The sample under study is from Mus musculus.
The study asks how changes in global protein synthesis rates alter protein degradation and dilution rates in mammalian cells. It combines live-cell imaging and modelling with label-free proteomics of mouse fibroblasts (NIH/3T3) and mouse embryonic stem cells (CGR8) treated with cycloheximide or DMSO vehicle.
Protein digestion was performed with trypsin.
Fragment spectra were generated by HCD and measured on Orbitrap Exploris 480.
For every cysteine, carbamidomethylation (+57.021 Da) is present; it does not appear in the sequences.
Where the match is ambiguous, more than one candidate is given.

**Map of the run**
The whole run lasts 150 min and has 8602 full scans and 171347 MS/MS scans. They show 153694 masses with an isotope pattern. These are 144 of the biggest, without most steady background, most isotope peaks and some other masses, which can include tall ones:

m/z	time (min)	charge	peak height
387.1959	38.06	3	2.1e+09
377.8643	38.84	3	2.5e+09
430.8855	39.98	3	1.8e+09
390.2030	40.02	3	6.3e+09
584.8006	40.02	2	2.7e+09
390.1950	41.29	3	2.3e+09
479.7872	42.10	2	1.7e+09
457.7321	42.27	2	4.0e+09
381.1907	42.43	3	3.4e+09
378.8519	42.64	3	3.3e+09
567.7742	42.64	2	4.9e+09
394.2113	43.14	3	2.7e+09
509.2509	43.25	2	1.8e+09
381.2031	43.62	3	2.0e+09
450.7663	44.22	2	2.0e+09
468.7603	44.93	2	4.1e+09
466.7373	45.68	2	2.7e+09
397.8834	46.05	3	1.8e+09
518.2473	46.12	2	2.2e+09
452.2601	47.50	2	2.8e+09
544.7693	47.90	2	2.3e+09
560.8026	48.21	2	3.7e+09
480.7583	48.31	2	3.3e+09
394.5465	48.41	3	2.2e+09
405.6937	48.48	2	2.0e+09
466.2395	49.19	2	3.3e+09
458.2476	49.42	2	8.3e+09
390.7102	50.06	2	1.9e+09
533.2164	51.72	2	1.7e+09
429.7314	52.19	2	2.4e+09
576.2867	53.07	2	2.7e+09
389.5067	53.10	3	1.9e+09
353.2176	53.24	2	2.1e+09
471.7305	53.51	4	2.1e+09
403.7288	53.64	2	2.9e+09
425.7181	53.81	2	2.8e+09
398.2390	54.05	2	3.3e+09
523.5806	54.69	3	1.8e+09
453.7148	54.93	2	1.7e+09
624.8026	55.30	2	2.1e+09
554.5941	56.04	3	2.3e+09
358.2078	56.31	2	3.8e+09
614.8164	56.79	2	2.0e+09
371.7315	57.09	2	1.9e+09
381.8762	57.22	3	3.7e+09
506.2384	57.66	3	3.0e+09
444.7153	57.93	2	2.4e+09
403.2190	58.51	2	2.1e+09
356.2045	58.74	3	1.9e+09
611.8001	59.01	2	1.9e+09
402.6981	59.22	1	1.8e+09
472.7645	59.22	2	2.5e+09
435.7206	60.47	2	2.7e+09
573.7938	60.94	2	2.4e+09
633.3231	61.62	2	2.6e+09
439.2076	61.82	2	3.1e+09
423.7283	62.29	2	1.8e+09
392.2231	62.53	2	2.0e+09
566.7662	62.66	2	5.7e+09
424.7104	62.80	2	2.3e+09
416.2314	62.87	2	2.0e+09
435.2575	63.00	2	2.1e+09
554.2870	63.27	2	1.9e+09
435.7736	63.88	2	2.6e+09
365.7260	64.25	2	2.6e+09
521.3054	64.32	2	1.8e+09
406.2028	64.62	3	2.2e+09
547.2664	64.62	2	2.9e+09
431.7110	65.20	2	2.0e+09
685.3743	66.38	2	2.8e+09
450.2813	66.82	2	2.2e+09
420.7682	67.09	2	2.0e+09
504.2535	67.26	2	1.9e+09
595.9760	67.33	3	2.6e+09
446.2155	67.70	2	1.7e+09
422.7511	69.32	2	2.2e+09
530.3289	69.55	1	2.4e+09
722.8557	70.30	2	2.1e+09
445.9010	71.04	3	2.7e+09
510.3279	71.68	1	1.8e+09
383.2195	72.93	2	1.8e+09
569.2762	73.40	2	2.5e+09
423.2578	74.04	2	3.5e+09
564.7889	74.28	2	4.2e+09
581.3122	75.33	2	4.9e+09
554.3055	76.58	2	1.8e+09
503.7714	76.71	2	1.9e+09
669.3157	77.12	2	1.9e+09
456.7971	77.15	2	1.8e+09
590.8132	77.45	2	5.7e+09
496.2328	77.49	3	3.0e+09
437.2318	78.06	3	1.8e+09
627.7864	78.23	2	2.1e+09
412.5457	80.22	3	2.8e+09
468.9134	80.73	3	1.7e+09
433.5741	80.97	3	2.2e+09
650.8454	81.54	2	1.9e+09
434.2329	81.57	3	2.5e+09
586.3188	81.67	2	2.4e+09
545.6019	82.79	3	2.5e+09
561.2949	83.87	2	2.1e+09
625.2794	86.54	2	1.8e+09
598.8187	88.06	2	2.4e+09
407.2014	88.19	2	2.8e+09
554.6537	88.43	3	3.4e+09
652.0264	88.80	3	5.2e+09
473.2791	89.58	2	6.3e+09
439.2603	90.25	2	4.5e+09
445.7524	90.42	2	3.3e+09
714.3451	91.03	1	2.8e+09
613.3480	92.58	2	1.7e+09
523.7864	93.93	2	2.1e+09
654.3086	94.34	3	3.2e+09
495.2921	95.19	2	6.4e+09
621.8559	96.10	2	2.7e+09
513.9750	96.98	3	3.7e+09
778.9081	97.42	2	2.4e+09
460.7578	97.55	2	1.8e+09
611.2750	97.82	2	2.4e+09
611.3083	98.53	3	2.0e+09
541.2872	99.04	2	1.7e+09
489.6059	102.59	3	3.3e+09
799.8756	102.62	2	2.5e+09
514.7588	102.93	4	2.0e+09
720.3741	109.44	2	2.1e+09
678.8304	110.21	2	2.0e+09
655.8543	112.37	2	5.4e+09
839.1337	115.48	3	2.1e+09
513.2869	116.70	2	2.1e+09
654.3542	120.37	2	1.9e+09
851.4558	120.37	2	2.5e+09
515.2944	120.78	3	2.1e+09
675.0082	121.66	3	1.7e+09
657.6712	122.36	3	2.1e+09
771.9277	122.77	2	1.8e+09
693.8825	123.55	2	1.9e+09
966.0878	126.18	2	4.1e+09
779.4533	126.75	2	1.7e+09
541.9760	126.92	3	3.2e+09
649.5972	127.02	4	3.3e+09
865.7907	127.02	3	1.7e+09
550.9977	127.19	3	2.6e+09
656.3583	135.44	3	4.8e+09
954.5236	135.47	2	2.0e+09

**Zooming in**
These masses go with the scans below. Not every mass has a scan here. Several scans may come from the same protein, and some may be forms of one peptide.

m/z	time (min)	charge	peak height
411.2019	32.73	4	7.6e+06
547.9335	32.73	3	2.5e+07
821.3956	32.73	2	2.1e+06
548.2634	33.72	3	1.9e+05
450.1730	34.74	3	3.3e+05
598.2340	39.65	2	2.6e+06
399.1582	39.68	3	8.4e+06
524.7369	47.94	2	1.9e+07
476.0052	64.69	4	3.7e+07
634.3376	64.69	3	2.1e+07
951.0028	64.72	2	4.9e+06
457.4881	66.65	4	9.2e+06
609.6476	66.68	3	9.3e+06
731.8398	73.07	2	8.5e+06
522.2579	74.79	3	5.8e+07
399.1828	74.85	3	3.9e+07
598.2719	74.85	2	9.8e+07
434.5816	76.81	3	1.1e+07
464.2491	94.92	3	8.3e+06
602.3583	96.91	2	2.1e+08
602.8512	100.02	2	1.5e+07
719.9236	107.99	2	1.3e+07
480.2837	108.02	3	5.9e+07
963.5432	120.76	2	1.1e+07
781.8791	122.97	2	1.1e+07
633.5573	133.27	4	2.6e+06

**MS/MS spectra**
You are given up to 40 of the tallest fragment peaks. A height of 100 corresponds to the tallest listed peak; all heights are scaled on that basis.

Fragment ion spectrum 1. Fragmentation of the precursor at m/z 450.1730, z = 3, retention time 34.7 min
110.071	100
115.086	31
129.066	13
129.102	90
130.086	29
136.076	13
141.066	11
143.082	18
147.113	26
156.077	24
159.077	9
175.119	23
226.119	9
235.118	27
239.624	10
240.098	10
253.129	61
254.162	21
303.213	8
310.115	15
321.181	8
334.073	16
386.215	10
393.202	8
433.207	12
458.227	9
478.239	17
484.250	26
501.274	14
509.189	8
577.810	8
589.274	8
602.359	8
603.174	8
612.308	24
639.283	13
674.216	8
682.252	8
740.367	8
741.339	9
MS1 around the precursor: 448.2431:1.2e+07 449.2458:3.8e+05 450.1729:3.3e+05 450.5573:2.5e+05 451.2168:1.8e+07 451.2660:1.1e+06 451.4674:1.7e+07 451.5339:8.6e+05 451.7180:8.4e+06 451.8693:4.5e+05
Fragment annotation: 147.113 (y1 +K), 682.252 (y5), 235.118 (b2 +HP), 509.189 (b4 +CN), 129.102 (y1-18), 130.086 (y1-17), 110.071 (immonium H)
Interpretation: HPCNASMECDK, 90%

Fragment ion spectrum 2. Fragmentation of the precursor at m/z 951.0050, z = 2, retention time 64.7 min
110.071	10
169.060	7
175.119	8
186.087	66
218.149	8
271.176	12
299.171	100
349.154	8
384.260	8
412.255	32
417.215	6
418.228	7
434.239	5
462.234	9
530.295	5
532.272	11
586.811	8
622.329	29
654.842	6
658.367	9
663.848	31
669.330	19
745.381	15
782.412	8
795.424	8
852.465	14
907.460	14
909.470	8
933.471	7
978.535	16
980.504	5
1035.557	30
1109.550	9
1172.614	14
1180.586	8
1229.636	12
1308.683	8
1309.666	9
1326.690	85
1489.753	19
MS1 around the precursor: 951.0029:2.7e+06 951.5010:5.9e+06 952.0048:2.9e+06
Fragment annotation: 218.149 (y2 +AK), 418.228 (y4 +AE), 532.272 (y5 +N), 669.330 (y6 +H), 782.412 (y7 +I), 978.535 (y9 +PV), 1035.557 (y10 +G), 1172.614 (y11 +H), 586.811 (y11(2+)), 1229.636 (y12 +G), 1326.690 (y13 +P), 663.848 (y13(2+)), 1489.753 (y14 +Y), 745.381 (y14(2+)), 186.087 (b2 +AN), 299.171 (b3 +I), 412.255 (b4 +I), 462.234 (b9(2+)), 1308.683 (y13-18), 1309.666 (y13-17), 654.842 (y13-18(2+)), 169.060 (b2-17), 271.176 (a3), 384.260 (a4), 110.071 (immonium H)
Interpretation: ANIIYPGHGPVIHNAEAK, 99%

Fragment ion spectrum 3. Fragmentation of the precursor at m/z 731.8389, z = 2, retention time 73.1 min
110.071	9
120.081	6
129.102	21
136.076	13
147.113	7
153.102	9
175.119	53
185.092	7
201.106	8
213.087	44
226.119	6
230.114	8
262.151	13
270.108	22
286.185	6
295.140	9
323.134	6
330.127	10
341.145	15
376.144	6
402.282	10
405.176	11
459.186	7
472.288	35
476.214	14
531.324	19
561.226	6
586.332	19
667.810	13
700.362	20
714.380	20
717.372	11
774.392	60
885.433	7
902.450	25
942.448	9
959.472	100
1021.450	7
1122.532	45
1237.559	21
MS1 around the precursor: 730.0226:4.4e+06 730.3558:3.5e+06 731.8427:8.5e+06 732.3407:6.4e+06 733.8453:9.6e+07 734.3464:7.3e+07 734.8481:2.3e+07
Fragment annotation: 175.119 (y1 +R), 262.151 (y2 +S), 472.288 (y4 +PI), 586.332 (y5 +N), 717.372 (y6 +M), 774.392 (y7 +G), 902.450 (y8 +Q), 959.472 (y9 +G), 1122.532 (y10 +Y), 1237.559 (y11 +D), 667.810 (y12(2+) +P), 226.119 (b3 +AGP), 341.145 (b4 +D), 561.226 (b6 +YG), 885.433 (y8-17), 942.448 (y9-17), 323.134 (b4-18), 185.092 (internal-PD-28), 213.087 (internal-PD), 270.108 (internal-GPD), 136.076 (immonium Y)
Interpretation: AGPDYGQGMNPISR, 99%

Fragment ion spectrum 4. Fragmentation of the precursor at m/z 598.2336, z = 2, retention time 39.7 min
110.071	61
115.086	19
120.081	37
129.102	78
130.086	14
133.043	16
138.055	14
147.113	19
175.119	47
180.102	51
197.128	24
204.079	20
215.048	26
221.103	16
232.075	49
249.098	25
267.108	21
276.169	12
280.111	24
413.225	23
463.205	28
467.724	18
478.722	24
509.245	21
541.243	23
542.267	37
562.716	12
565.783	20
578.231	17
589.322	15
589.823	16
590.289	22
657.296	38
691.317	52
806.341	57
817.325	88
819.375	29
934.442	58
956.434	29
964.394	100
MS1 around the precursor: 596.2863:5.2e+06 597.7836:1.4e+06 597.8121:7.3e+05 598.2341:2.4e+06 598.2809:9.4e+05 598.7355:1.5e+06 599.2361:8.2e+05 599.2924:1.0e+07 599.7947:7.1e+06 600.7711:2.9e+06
Fragment annotation: 175.119 (y1 +R), 276.169 (y2 +T), 413.225 (y3 +H), 542.267 (y4 +E), 657.296 (y5 +D), 817.325 (y6 +C), 964.394 (y7 +F), 562.716 (y8(2+) +C), 232.075 (b2 +AC), 204.079 (a2), 249.098 (internal-EH-18), 267.108 (internal-EH), 110.071 (immonium H), 120.081 (immonium F), 133.043 (immonium C(cam))
Interpretation: ACFCDEHTR, 99%
Probably mixed in: IM(ox)KDLDQCR, charge 2, m/z 597.78; its peaks: 463.205 (y3), 578.231 (y4), 691.317 (y5), 806.341 (y6), 934.442 (y7)

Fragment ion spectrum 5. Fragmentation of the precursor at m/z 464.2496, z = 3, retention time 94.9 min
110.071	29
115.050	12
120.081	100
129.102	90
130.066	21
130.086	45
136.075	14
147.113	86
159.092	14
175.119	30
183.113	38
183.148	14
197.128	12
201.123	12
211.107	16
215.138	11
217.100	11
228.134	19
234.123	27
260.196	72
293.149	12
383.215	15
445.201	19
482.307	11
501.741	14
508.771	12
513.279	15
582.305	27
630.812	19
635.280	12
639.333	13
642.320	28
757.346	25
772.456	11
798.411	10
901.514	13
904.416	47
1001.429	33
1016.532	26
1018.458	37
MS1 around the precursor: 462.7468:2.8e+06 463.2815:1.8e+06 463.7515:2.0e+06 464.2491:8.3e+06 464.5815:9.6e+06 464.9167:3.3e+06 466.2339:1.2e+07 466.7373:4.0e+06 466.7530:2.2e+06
Fragment annotation: 147.113 (y1 +K), 260.196 (y2 +L), 772.456 (y6), 901.514 (y7 +E), 582.305 (y9(2+) +FD), 639.333 (y10(2+) +N), 228.134 (b2 +LN), 1016.532 (b8), 508.771 (b8(2+)), 129.102 (y1-18), 130.086 (y1-17), 630.812 (y10-17(2+)), 211.107 (b2-17), 513.279 (internal-LRQD), 120.081 (immonium F)
Interpretation: LNFDELRQDLK, 99%

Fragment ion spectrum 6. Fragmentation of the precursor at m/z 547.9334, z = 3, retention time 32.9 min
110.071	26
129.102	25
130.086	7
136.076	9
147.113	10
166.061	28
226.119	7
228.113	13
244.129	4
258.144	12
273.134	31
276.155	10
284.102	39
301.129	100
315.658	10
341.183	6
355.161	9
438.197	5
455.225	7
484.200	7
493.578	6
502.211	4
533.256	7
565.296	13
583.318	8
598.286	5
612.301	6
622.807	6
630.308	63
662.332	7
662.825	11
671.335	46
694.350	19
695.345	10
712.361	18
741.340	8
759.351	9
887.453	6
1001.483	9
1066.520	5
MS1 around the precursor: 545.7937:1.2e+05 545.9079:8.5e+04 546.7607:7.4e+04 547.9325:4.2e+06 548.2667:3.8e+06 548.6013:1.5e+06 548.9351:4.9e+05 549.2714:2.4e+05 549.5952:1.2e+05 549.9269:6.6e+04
Fragment annotation: 147.113 (y1 +K), 276.155 (y2 +E), 533.256 (y5 +GAE), 630.308 (y6 +P), 315.658 (y6(2+)), 759.351 (y7 +E), 887.453 (y8 +K), 1001.483 (y9 +N), 565.296 (y10(2+) +K), 622.807 (y11(2+) +D), 671.335 (y12(2+) +P), 493.578 (y13(3+) +H), 301.129 (b2 +YH), 129.102 (y1-18), 130.086 (y1-17), 258.144 (y2-18), 612.301 (y6-18), 741.340 (y7-18), 662.332 (y12-18(2+)), 662.825 (y12-17(2+)), 273.134 (a2), 226.119 (internal-PGA), 244.129 (internal-DK), 341.183 (internal-PDK), 355.161 (internal-EPGA), 455.225 (internal-PDKN), 484.200 (internal-PGAEE), 583.318 (internal-PDKNK), 712.361 (internal-PDKNKE), 110.071 (immonium H), 136.076 (immonium Y)
Interpretation: YHPDKNKEPGAEEK, 99%

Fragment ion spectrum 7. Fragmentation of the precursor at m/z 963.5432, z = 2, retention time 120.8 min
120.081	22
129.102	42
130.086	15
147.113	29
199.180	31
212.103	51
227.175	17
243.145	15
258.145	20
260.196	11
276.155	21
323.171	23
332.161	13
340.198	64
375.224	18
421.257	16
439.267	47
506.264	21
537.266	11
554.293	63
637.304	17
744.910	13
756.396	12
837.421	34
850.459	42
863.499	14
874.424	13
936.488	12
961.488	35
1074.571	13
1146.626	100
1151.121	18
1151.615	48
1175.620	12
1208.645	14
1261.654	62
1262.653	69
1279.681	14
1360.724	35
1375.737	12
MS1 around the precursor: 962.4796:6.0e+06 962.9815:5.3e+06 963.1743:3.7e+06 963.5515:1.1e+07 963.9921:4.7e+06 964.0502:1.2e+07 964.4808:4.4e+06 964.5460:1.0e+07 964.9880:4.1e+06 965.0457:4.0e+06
Fragment annotation: 147.113 (y1 +K), 276.155 (y2 +E), 375.224 (y3 +V), 506.264 (y4 +M), 637.304 (y5 +M), 837.421 (y7 +SL), 936.488 (y8 +V), 1146.626 (y10 +PL), 1261.654 (y11 +D), 1360.724 (y12 +V), 744.910 (y13(2+) +K), 850.459 (y15(2+) +PN), 227.175 (b2 +IL), 129.102 (y1-18), 130.086 (y1-17), 258.145 (y2-18), 199.180 (a2), 212.103 (internal-PN), 243.145 (internal-NK), 332.161 (internal-SLM), 340.198 (internal-PNK), 439.267 (internal-PNKV), 554.293 (internal-PNKVD), 1262.653 (y11+i)
Interpretation: ILPNKVDPLVSLMMVEK, 99%

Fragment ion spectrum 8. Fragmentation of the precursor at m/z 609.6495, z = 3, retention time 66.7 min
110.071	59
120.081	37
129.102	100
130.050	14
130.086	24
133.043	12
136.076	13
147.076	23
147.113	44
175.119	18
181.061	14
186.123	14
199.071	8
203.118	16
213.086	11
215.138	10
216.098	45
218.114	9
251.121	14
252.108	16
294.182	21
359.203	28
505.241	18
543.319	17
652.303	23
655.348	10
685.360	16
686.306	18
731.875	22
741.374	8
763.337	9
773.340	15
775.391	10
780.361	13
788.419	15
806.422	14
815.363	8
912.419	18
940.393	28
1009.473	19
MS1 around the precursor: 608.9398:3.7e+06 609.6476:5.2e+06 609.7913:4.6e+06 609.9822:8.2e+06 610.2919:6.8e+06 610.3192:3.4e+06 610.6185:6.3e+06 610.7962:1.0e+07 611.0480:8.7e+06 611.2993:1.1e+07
Fragment annotation: 147.113 (y1 +K), 294.182 (y2 +F), 655.348 (y5 +FDV), 685.360 (y11(2+)), 806.422 (y13(2+) +LE), 216.098 (b2 +SQ), 129.102 (y1-18), 130.086 (y1-17), 741.374 (y12-17(2+)), 199.071 (b2-17), 120.081 (immonium F)
Interpretation: SQLESKENQKFDVFK, 90%

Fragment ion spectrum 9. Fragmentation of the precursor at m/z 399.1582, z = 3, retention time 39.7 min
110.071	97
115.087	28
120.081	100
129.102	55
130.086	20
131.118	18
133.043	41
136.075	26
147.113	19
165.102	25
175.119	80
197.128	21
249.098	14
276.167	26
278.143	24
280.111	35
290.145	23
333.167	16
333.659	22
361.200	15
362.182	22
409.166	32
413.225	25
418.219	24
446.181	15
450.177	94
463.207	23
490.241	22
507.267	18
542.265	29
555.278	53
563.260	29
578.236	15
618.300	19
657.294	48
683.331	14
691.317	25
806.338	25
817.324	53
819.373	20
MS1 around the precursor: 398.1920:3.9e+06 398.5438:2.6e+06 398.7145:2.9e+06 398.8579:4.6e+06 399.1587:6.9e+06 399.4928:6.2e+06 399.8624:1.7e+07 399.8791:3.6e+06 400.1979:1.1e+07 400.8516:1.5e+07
The same neutral mass as scan 4, in a different charge state and at about the same time. Shared peaks include that scan's y1, y2, y3, y4, y5 and y6.
Fragment annotation: 175.119 (y1 +R), 276.167 (y2 +T), 413.225 (y3 +H), 542.265 (y4 +E), 657.294 (y5 +D), 817.324 (y6 +C), 409.166 (y6(2+)), 110.071 (immonium H), 120.081 (immonium F), 133.043 (immonium C(cam))
Interpretation: ACFCDEHTR, 99%
Probably mixed in: QIHQQLCDR, charge 3, m/z 399.86; its peaks: 290.145 (y2), 450.177 (y3), 507.267 (b4), 563.260 (y4), 691.317 (y5), 819.373 (y6)

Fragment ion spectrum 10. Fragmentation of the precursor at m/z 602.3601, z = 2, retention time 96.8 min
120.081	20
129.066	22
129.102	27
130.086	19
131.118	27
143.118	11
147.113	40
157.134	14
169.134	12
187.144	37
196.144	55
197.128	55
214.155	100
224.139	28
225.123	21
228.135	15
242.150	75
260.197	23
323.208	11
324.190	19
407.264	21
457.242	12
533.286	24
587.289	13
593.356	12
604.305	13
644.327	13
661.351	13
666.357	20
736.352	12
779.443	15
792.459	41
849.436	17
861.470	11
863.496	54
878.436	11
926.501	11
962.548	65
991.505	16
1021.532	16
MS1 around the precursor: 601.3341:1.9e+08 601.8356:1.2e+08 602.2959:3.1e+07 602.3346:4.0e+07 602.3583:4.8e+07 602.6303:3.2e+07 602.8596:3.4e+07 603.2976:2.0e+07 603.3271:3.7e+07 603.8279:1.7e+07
Fragment annotation: 147.113 (y1 +K), 260.197 (y2 +I), 407.264 (y3 +F), 792.459 (y7), 863.496 (y8 +A), 242.150 (b2 +QI), 129.102 (y1-18), 130.086 (y1-17), 224.139 (b2-18), 225.123 (b2-17), 323.208 (b3-18), 324.190 (b3-17), 666.357 (b7-18), 779.443 (b8-18), 926.501 (b9-18), 214.155 (a2), 593.356 (prec-18(2+)), 129.066 (internal-AG), 228.135 (internal-NL), 120.081 (immonium F)
Interpretation: QIVAGTNLFIK, 99%

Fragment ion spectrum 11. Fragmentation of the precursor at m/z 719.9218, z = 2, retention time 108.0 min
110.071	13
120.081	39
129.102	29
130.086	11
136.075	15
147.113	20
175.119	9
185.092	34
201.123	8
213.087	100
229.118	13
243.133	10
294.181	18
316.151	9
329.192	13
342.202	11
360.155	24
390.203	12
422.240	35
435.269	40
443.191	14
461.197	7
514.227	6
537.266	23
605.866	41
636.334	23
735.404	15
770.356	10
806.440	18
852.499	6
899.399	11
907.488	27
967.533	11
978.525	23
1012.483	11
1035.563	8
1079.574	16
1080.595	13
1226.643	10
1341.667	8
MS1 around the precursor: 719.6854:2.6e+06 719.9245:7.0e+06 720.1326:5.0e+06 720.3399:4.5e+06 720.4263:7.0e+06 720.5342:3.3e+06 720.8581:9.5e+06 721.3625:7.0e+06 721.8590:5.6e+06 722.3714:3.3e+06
Fragment annotation: 175.119 (y1 +R), 329.192 (y3 +PG), 435.269 (y8(2+)), 605.866 (y11(2+) +ILD), 229.118 (b2 +ID), 342.202 (b3 +I), 852.499 (y8-17), 967.533 (y9-17), 201.123 (a2)
Interpretation: IDILDSALLRPGR, 90%
Probably mixed in: SDLLLEGFNNYR, charge 2, m/z 720.86; its peaks: 316.151 (b3), 770.356 (y6), 899.399 (y7), 1012.483 (y8)

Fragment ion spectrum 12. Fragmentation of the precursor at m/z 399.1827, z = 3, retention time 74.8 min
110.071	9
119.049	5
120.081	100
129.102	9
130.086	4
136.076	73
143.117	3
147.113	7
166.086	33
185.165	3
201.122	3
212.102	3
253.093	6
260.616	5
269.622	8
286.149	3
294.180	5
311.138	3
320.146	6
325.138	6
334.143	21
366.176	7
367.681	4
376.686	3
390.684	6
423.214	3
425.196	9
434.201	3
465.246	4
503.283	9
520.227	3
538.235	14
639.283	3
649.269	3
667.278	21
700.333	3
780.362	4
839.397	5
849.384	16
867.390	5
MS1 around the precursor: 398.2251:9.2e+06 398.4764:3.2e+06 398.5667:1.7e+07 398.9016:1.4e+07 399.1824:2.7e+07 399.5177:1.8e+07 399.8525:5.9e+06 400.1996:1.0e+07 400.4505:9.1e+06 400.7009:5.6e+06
Fragment annotation: 166.086 (y1 +F), 286.149 (b2 +ER), 423.214 (b3 +H), 538.235 (b4 +D), 269.622 (b4(2+)), 667.278 (b5 +E), 334.143 (b5(2+)), 780.362 (b6 +L), 390.684 (b6(2+)), 867.390 (b7 +S), 434.201 (b7(2+)), 311.138 (y2-18), 520.227 (b4-18), 260.616 (b4-18(2+)), 649.269 (b5-18), 325.138 (b5-18(2+)), 849.384 (b7-18), 425.196 (b7-18(2+)), 639.283 (a5), 839.397 (a7), 201.122 (internal-LS), 253.093 (internal-HD), 110.071 (immonium H), 120.081 (immonium F), 136.076 (immonium Y)
Interpretation: ERHDELSYF, 99%

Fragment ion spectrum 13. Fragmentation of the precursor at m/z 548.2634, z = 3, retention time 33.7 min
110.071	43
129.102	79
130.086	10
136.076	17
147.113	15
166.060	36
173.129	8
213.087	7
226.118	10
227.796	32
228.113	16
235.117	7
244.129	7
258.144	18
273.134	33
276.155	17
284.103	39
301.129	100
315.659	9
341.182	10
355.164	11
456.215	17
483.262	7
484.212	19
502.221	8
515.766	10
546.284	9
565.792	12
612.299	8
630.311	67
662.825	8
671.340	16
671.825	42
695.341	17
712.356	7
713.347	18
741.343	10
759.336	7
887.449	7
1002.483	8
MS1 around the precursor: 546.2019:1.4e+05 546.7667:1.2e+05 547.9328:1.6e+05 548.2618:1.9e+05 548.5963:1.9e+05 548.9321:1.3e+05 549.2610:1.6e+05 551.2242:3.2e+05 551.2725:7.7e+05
Compared with scan 6, this peptide measures about 0.99 Da heavier. The peaks in common include scan 6's b2, y1, y2, y6, y6(2+) and y8. Shifted by that mass, divided by the ion's charge: scan 6's y9 to 1002.483, y10(2+) to 565.792, y12(2+) to 671.825.
Fragment annotation: 147.113 (y1 +K), 276.155 (y2 +E), 630.311 (y6), 315.659 (y6(2+)), 887.449 (y8 +KE), 1002.483 (y9 +N(deam)), 565.792 (y10(2+) +K), 671.825 (y12(2+) +PD), 301.129 (b2 +YH), 129.102 (y1-18), 130.086 (y1-17), 258.144 (y2-18), 612.299 (y6-18), 741.343 (y7-18), 662.825 (y12-18(2+)), 273.134 (a2), 213.087 (internal-PD), 226.118 (internal-PGA), 235.117 (internal-HP), 244.129 (internal-DK), 341.182 (internal-PDK), 355.164 (internal-EPGA), 713.347 (internal-PDKN(deam)KE), 110.071 (immonium H), 136.076 (immonium Y)
Interpretation: YHPDKN(deam)KEPGAEEK, 98%

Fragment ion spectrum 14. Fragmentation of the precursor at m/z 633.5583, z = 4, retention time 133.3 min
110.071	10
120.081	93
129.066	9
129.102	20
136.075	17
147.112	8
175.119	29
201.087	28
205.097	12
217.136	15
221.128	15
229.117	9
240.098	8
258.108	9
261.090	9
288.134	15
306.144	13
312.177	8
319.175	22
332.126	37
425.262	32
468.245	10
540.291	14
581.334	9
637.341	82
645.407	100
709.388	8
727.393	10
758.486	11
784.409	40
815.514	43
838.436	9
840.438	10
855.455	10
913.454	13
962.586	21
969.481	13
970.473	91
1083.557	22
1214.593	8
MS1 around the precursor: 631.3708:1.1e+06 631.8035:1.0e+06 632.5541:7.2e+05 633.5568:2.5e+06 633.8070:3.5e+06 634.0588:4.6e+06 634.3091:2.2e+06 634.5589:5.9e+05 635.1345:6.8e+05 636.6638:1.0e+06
Fragment annotation: 175.119 (y1 +R), 312.177 (y2 +H), 425.262 (y3 +L), 540.291 (y4 +D), 637.341 (y5 +P), 319.175 (y5(2+)), 784.409 (y6 +F), 913.454 (y7 +E), 970.473 (y8 +G), 1083.557 (y9 +I), 1214.593 (y10 +M), 727.393 (b6), 855.455 (b7 +Q), 120.081 (b2-18(2+)), 468.245 (b4-17), 581.334 (b5-17), 709.388 (b6-18), 838.436 (b7-17), 201.087 (internal-AE), 229.117 (internal-DL), 240.098 (internal-EQ-18), 258.108 (internal-EQ), 261.090 (internal-EM), 332.126 (internal-MAE), 110.071 (immonium H)
Interpretation: QKDLLEQMMAEMIGEFPDLHR, 99%

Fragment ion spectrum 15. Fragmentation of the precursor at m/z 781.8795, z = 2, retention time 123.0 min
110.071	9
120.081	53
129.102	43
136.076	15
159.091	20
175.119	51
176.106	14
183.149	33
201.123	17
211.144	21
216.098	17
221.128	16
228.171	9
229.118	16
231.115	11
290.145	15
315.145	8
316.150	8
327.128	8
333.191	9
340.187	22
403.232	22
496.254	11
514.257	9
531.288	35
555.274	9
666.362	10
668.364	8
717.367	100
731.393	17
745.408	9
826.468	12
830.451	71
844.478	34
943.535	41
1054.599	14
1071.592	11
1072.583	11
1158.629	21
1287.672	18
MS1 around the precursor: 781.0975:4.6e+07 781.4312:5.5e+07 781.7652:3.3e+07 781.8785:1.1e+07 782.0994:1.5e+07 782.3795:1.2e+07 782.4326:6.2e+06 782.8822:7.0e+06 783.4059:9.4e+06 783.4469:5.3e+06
Fragment annotation: 333.191 (y2 +WK), 496.254 (y3 +Y), 666.362 (y5 +GL), 129.102 (y1-18), 231.115 (b2-18), 221.128 (a2), 120.081 (immonium F), 136.076 (immonium Y), 159.091 (immonium W)
Interpretation: FTEGSFLDGLYWK, 90%
Probably mixed in: VKTSTVDLPIESQLLWQLDR, charge 3, m/z 781.10; its peaks: 175.119 (y1), 228.171 (b2), 290.145 (y2), 403.232 (y3), 531.288 (y4), 717.367 (y5), 731.393 (b7), 830.451 (y6), 844.478 (b8), 943.535 (y7), 1071.592 (y8), 1158.629 (y9), 1287.672 (y10)

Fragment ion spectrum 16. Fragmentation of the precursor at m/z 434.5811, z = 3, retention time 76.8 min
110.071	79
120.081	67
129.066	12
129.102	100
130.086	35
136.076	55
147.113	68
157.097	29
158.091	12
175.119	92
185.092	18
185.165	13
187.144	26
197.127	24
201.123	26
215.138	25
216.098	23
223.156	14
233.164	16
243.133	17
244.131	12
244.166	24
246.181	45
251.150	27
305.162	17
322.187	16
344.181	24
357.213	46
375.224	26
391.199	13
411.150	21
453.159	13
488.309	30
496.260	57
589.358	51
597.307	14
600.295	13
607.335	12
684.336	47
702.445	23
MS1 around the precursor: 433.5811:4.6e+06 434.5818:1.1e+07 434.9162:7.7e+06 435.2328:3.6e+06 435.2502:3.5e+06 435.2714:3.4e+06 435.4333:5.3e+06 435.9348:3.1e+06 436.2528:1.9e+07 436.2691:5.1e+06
Fragment annotation: 147.113 (y1 +K), 246.181 (y2 +V), 375.224 (y3 +E), 488.309 (y4 +I), 589.358 (y5 +T), 702.445 (y6 +L), 600.295 (b5), 129.102 (y1-18), 130.086 (y1-17), 357.213 (y3-18), 216.098 (a2), 344.181 (internal-TIE)
Interpretation: NEDKILTIEVK, 99%

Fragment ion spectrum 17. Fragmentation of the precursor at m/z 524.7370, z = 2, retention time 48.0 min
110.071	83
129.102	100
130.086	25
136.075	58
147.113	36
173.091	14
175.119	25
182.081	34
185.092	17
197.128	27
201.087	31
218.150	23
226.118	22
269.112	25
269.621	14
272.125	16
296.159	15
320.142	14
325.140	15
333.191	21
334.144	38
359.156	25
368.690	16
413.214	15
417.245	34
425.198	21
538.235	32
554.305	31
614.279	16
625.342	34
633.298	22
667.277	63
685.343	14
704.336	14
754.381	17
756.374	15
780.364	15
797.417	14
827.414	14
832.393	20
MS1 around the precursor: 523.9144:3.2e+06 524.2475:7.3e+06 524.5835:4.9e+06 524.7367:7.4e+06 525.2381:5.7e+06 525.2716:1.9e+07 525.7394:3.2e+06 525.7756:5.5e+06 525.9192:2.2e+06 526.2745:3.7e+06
Relative to scan 12, this peptide measures about 147.07 Da lighter. Shared peaks include that scan's b4, b4(2+), b5, b5(2+) and b6.
Fragment annotation: 182.081 (y1 +Y), 269.112 (y2 +S), 538.235 (b4), 269.621 (b4(2+)), 667.277 (b5 +E), 334.144 (b5(2+)), 780.364 (b6 +L), 325.140 (b5-18(2+)), 425.198 (b7-18(2+)), 110.071 (immonium H), 136.075 (immonium Y)
Interpretation: ERHDELSY, 90%

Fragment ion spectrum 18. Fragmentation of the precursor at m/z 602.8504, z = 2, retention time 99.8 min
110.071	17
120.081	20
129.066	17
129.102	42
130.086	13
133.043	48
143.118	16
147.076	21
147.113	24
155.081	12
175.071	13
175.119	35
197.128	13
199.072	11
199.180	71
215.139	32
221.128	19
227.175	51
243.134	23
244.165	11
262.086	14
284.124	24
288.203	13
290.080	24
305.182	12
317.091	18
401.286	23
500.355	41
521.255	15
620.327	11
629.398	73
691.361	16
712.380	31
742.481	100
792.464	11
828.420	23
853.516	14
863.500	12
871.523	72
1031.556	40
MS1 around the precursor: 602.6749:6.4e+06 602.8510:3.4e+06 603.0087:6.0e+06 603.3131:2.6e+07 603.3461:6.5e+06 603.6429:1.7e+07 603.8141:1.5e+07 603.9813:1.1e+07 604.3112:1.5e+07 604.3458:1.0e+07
Against scan 10, this peptide measures about 0.98 Da heavier. Shared peaks include scan 10's y1, y7 and y8. Shifted by that mass: scan 10's b2 to 243.134.
Fragment annotation: 147.113 (y1 +K), 792.464 (y7), 863.500 (y8 +A), 243.134 (b2 +Q(deam)I), 129.102 (y1-18), 130.086 (y1-17), 215.139 (a2), 120.081 (immonium F)
Interpretation: Q(deam)IVAGTNLFIK, 70%; or none of these, 30%

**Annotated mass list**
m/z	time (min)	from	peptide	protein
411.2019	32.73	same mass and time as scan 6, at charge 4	YHPDKNKEPGAEEK	Dnajb1
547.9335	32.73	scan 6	YHPDKNKEPGAEEK	Dnajb1
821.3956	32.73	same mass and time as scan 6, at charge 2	YHPDKNKEPGAEEK	Dnajb1
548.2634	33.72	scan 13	YHPDKN(deam)KEPGAEEK	Dnajb1
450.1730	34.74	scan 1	HPCNASMECDK	Znf330
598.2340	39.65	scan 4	ACFCDEHTR	Znf330
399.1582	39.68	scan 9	ACFCDEHTR	Znf330
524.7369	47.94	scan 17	ERHDELSY	Cstb
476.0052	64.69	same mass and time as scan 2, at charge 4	ANIIYPGHGPVIHNAEAK	Lactb2
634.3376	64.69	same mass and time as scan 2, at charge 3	ANIIYPGHGPVIHNAEAK	Lactb2
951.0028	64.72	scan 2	ANIIYPGHGPVIHNAEAK	Lactb2
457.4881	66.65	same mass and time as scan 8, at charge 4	SQLESKENQKFDVFK	Cstb
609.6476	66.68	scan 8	SQLESKENQKFDVFK	Cstb
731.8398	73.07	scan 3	AGPDYGQGMNPISR	Stau2
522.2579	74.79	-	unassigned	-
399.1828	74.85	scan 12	ERHDELSYF	Cstb
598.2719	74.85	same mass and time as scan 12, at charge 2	ERHDELSYF	Cstb
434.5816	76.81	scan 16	NEDKILTIEVK	Dnajb1
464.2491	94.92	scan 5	LNFDELRQDLK	Pkd2
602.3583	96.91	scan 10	QIVAGTNLFIK	Cstb
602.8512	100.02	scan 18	Q(deam)IVAGTNLFIK (uncertain)	Cstb, if the peptide is right
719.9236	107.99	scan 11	IDILDSALLRPGR	Psmc5
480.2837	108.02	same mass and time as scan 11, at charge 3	IDILDSALLRPGR	Psmc5
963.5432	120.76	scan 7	ILPNKVDPLVSLMMVEK	Psmc5
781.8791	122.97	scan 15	FTEGSFLDGLYWK	Pkd2
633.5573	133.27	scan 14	QKDLLEQMMAEMIGEFPDLHR	Trabd

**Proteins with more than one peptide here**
- Scans 1, 4 and 9: 2 peptides of Zinc finger protein 330 (Znf330, Q922H9). These scans cover residues 34-44 and 191-199 of its 316 residues.
- Scans 5 and 15: 2 peptides of Polycystin-2 (Pkd2, O35245). These scans cover residues 280-292 and 734-744 of its 966 residues.
- Scans 6, 13 and 16: 2 peptides of DnaJ homolog subfamily B member 1 (Dnajb1, Q9QYJ3). These scans cover residues 31-44 and 199-209 of its 340 residues.
- Scans 7 and 11: 2 peptides of 26S proteasome regulatory subunit 8 (Psmc5, P62196). These scans cover residues 126-142 and 298-310 of its 406 residues.
- Scans 8, 10, 12 and 17: 4 peptides of Cystatin-B (Cstb, Q62426). These scans cover residues 25-39, 46-56 and 90-98 of its 98 residues. Scan 18 may belong here too.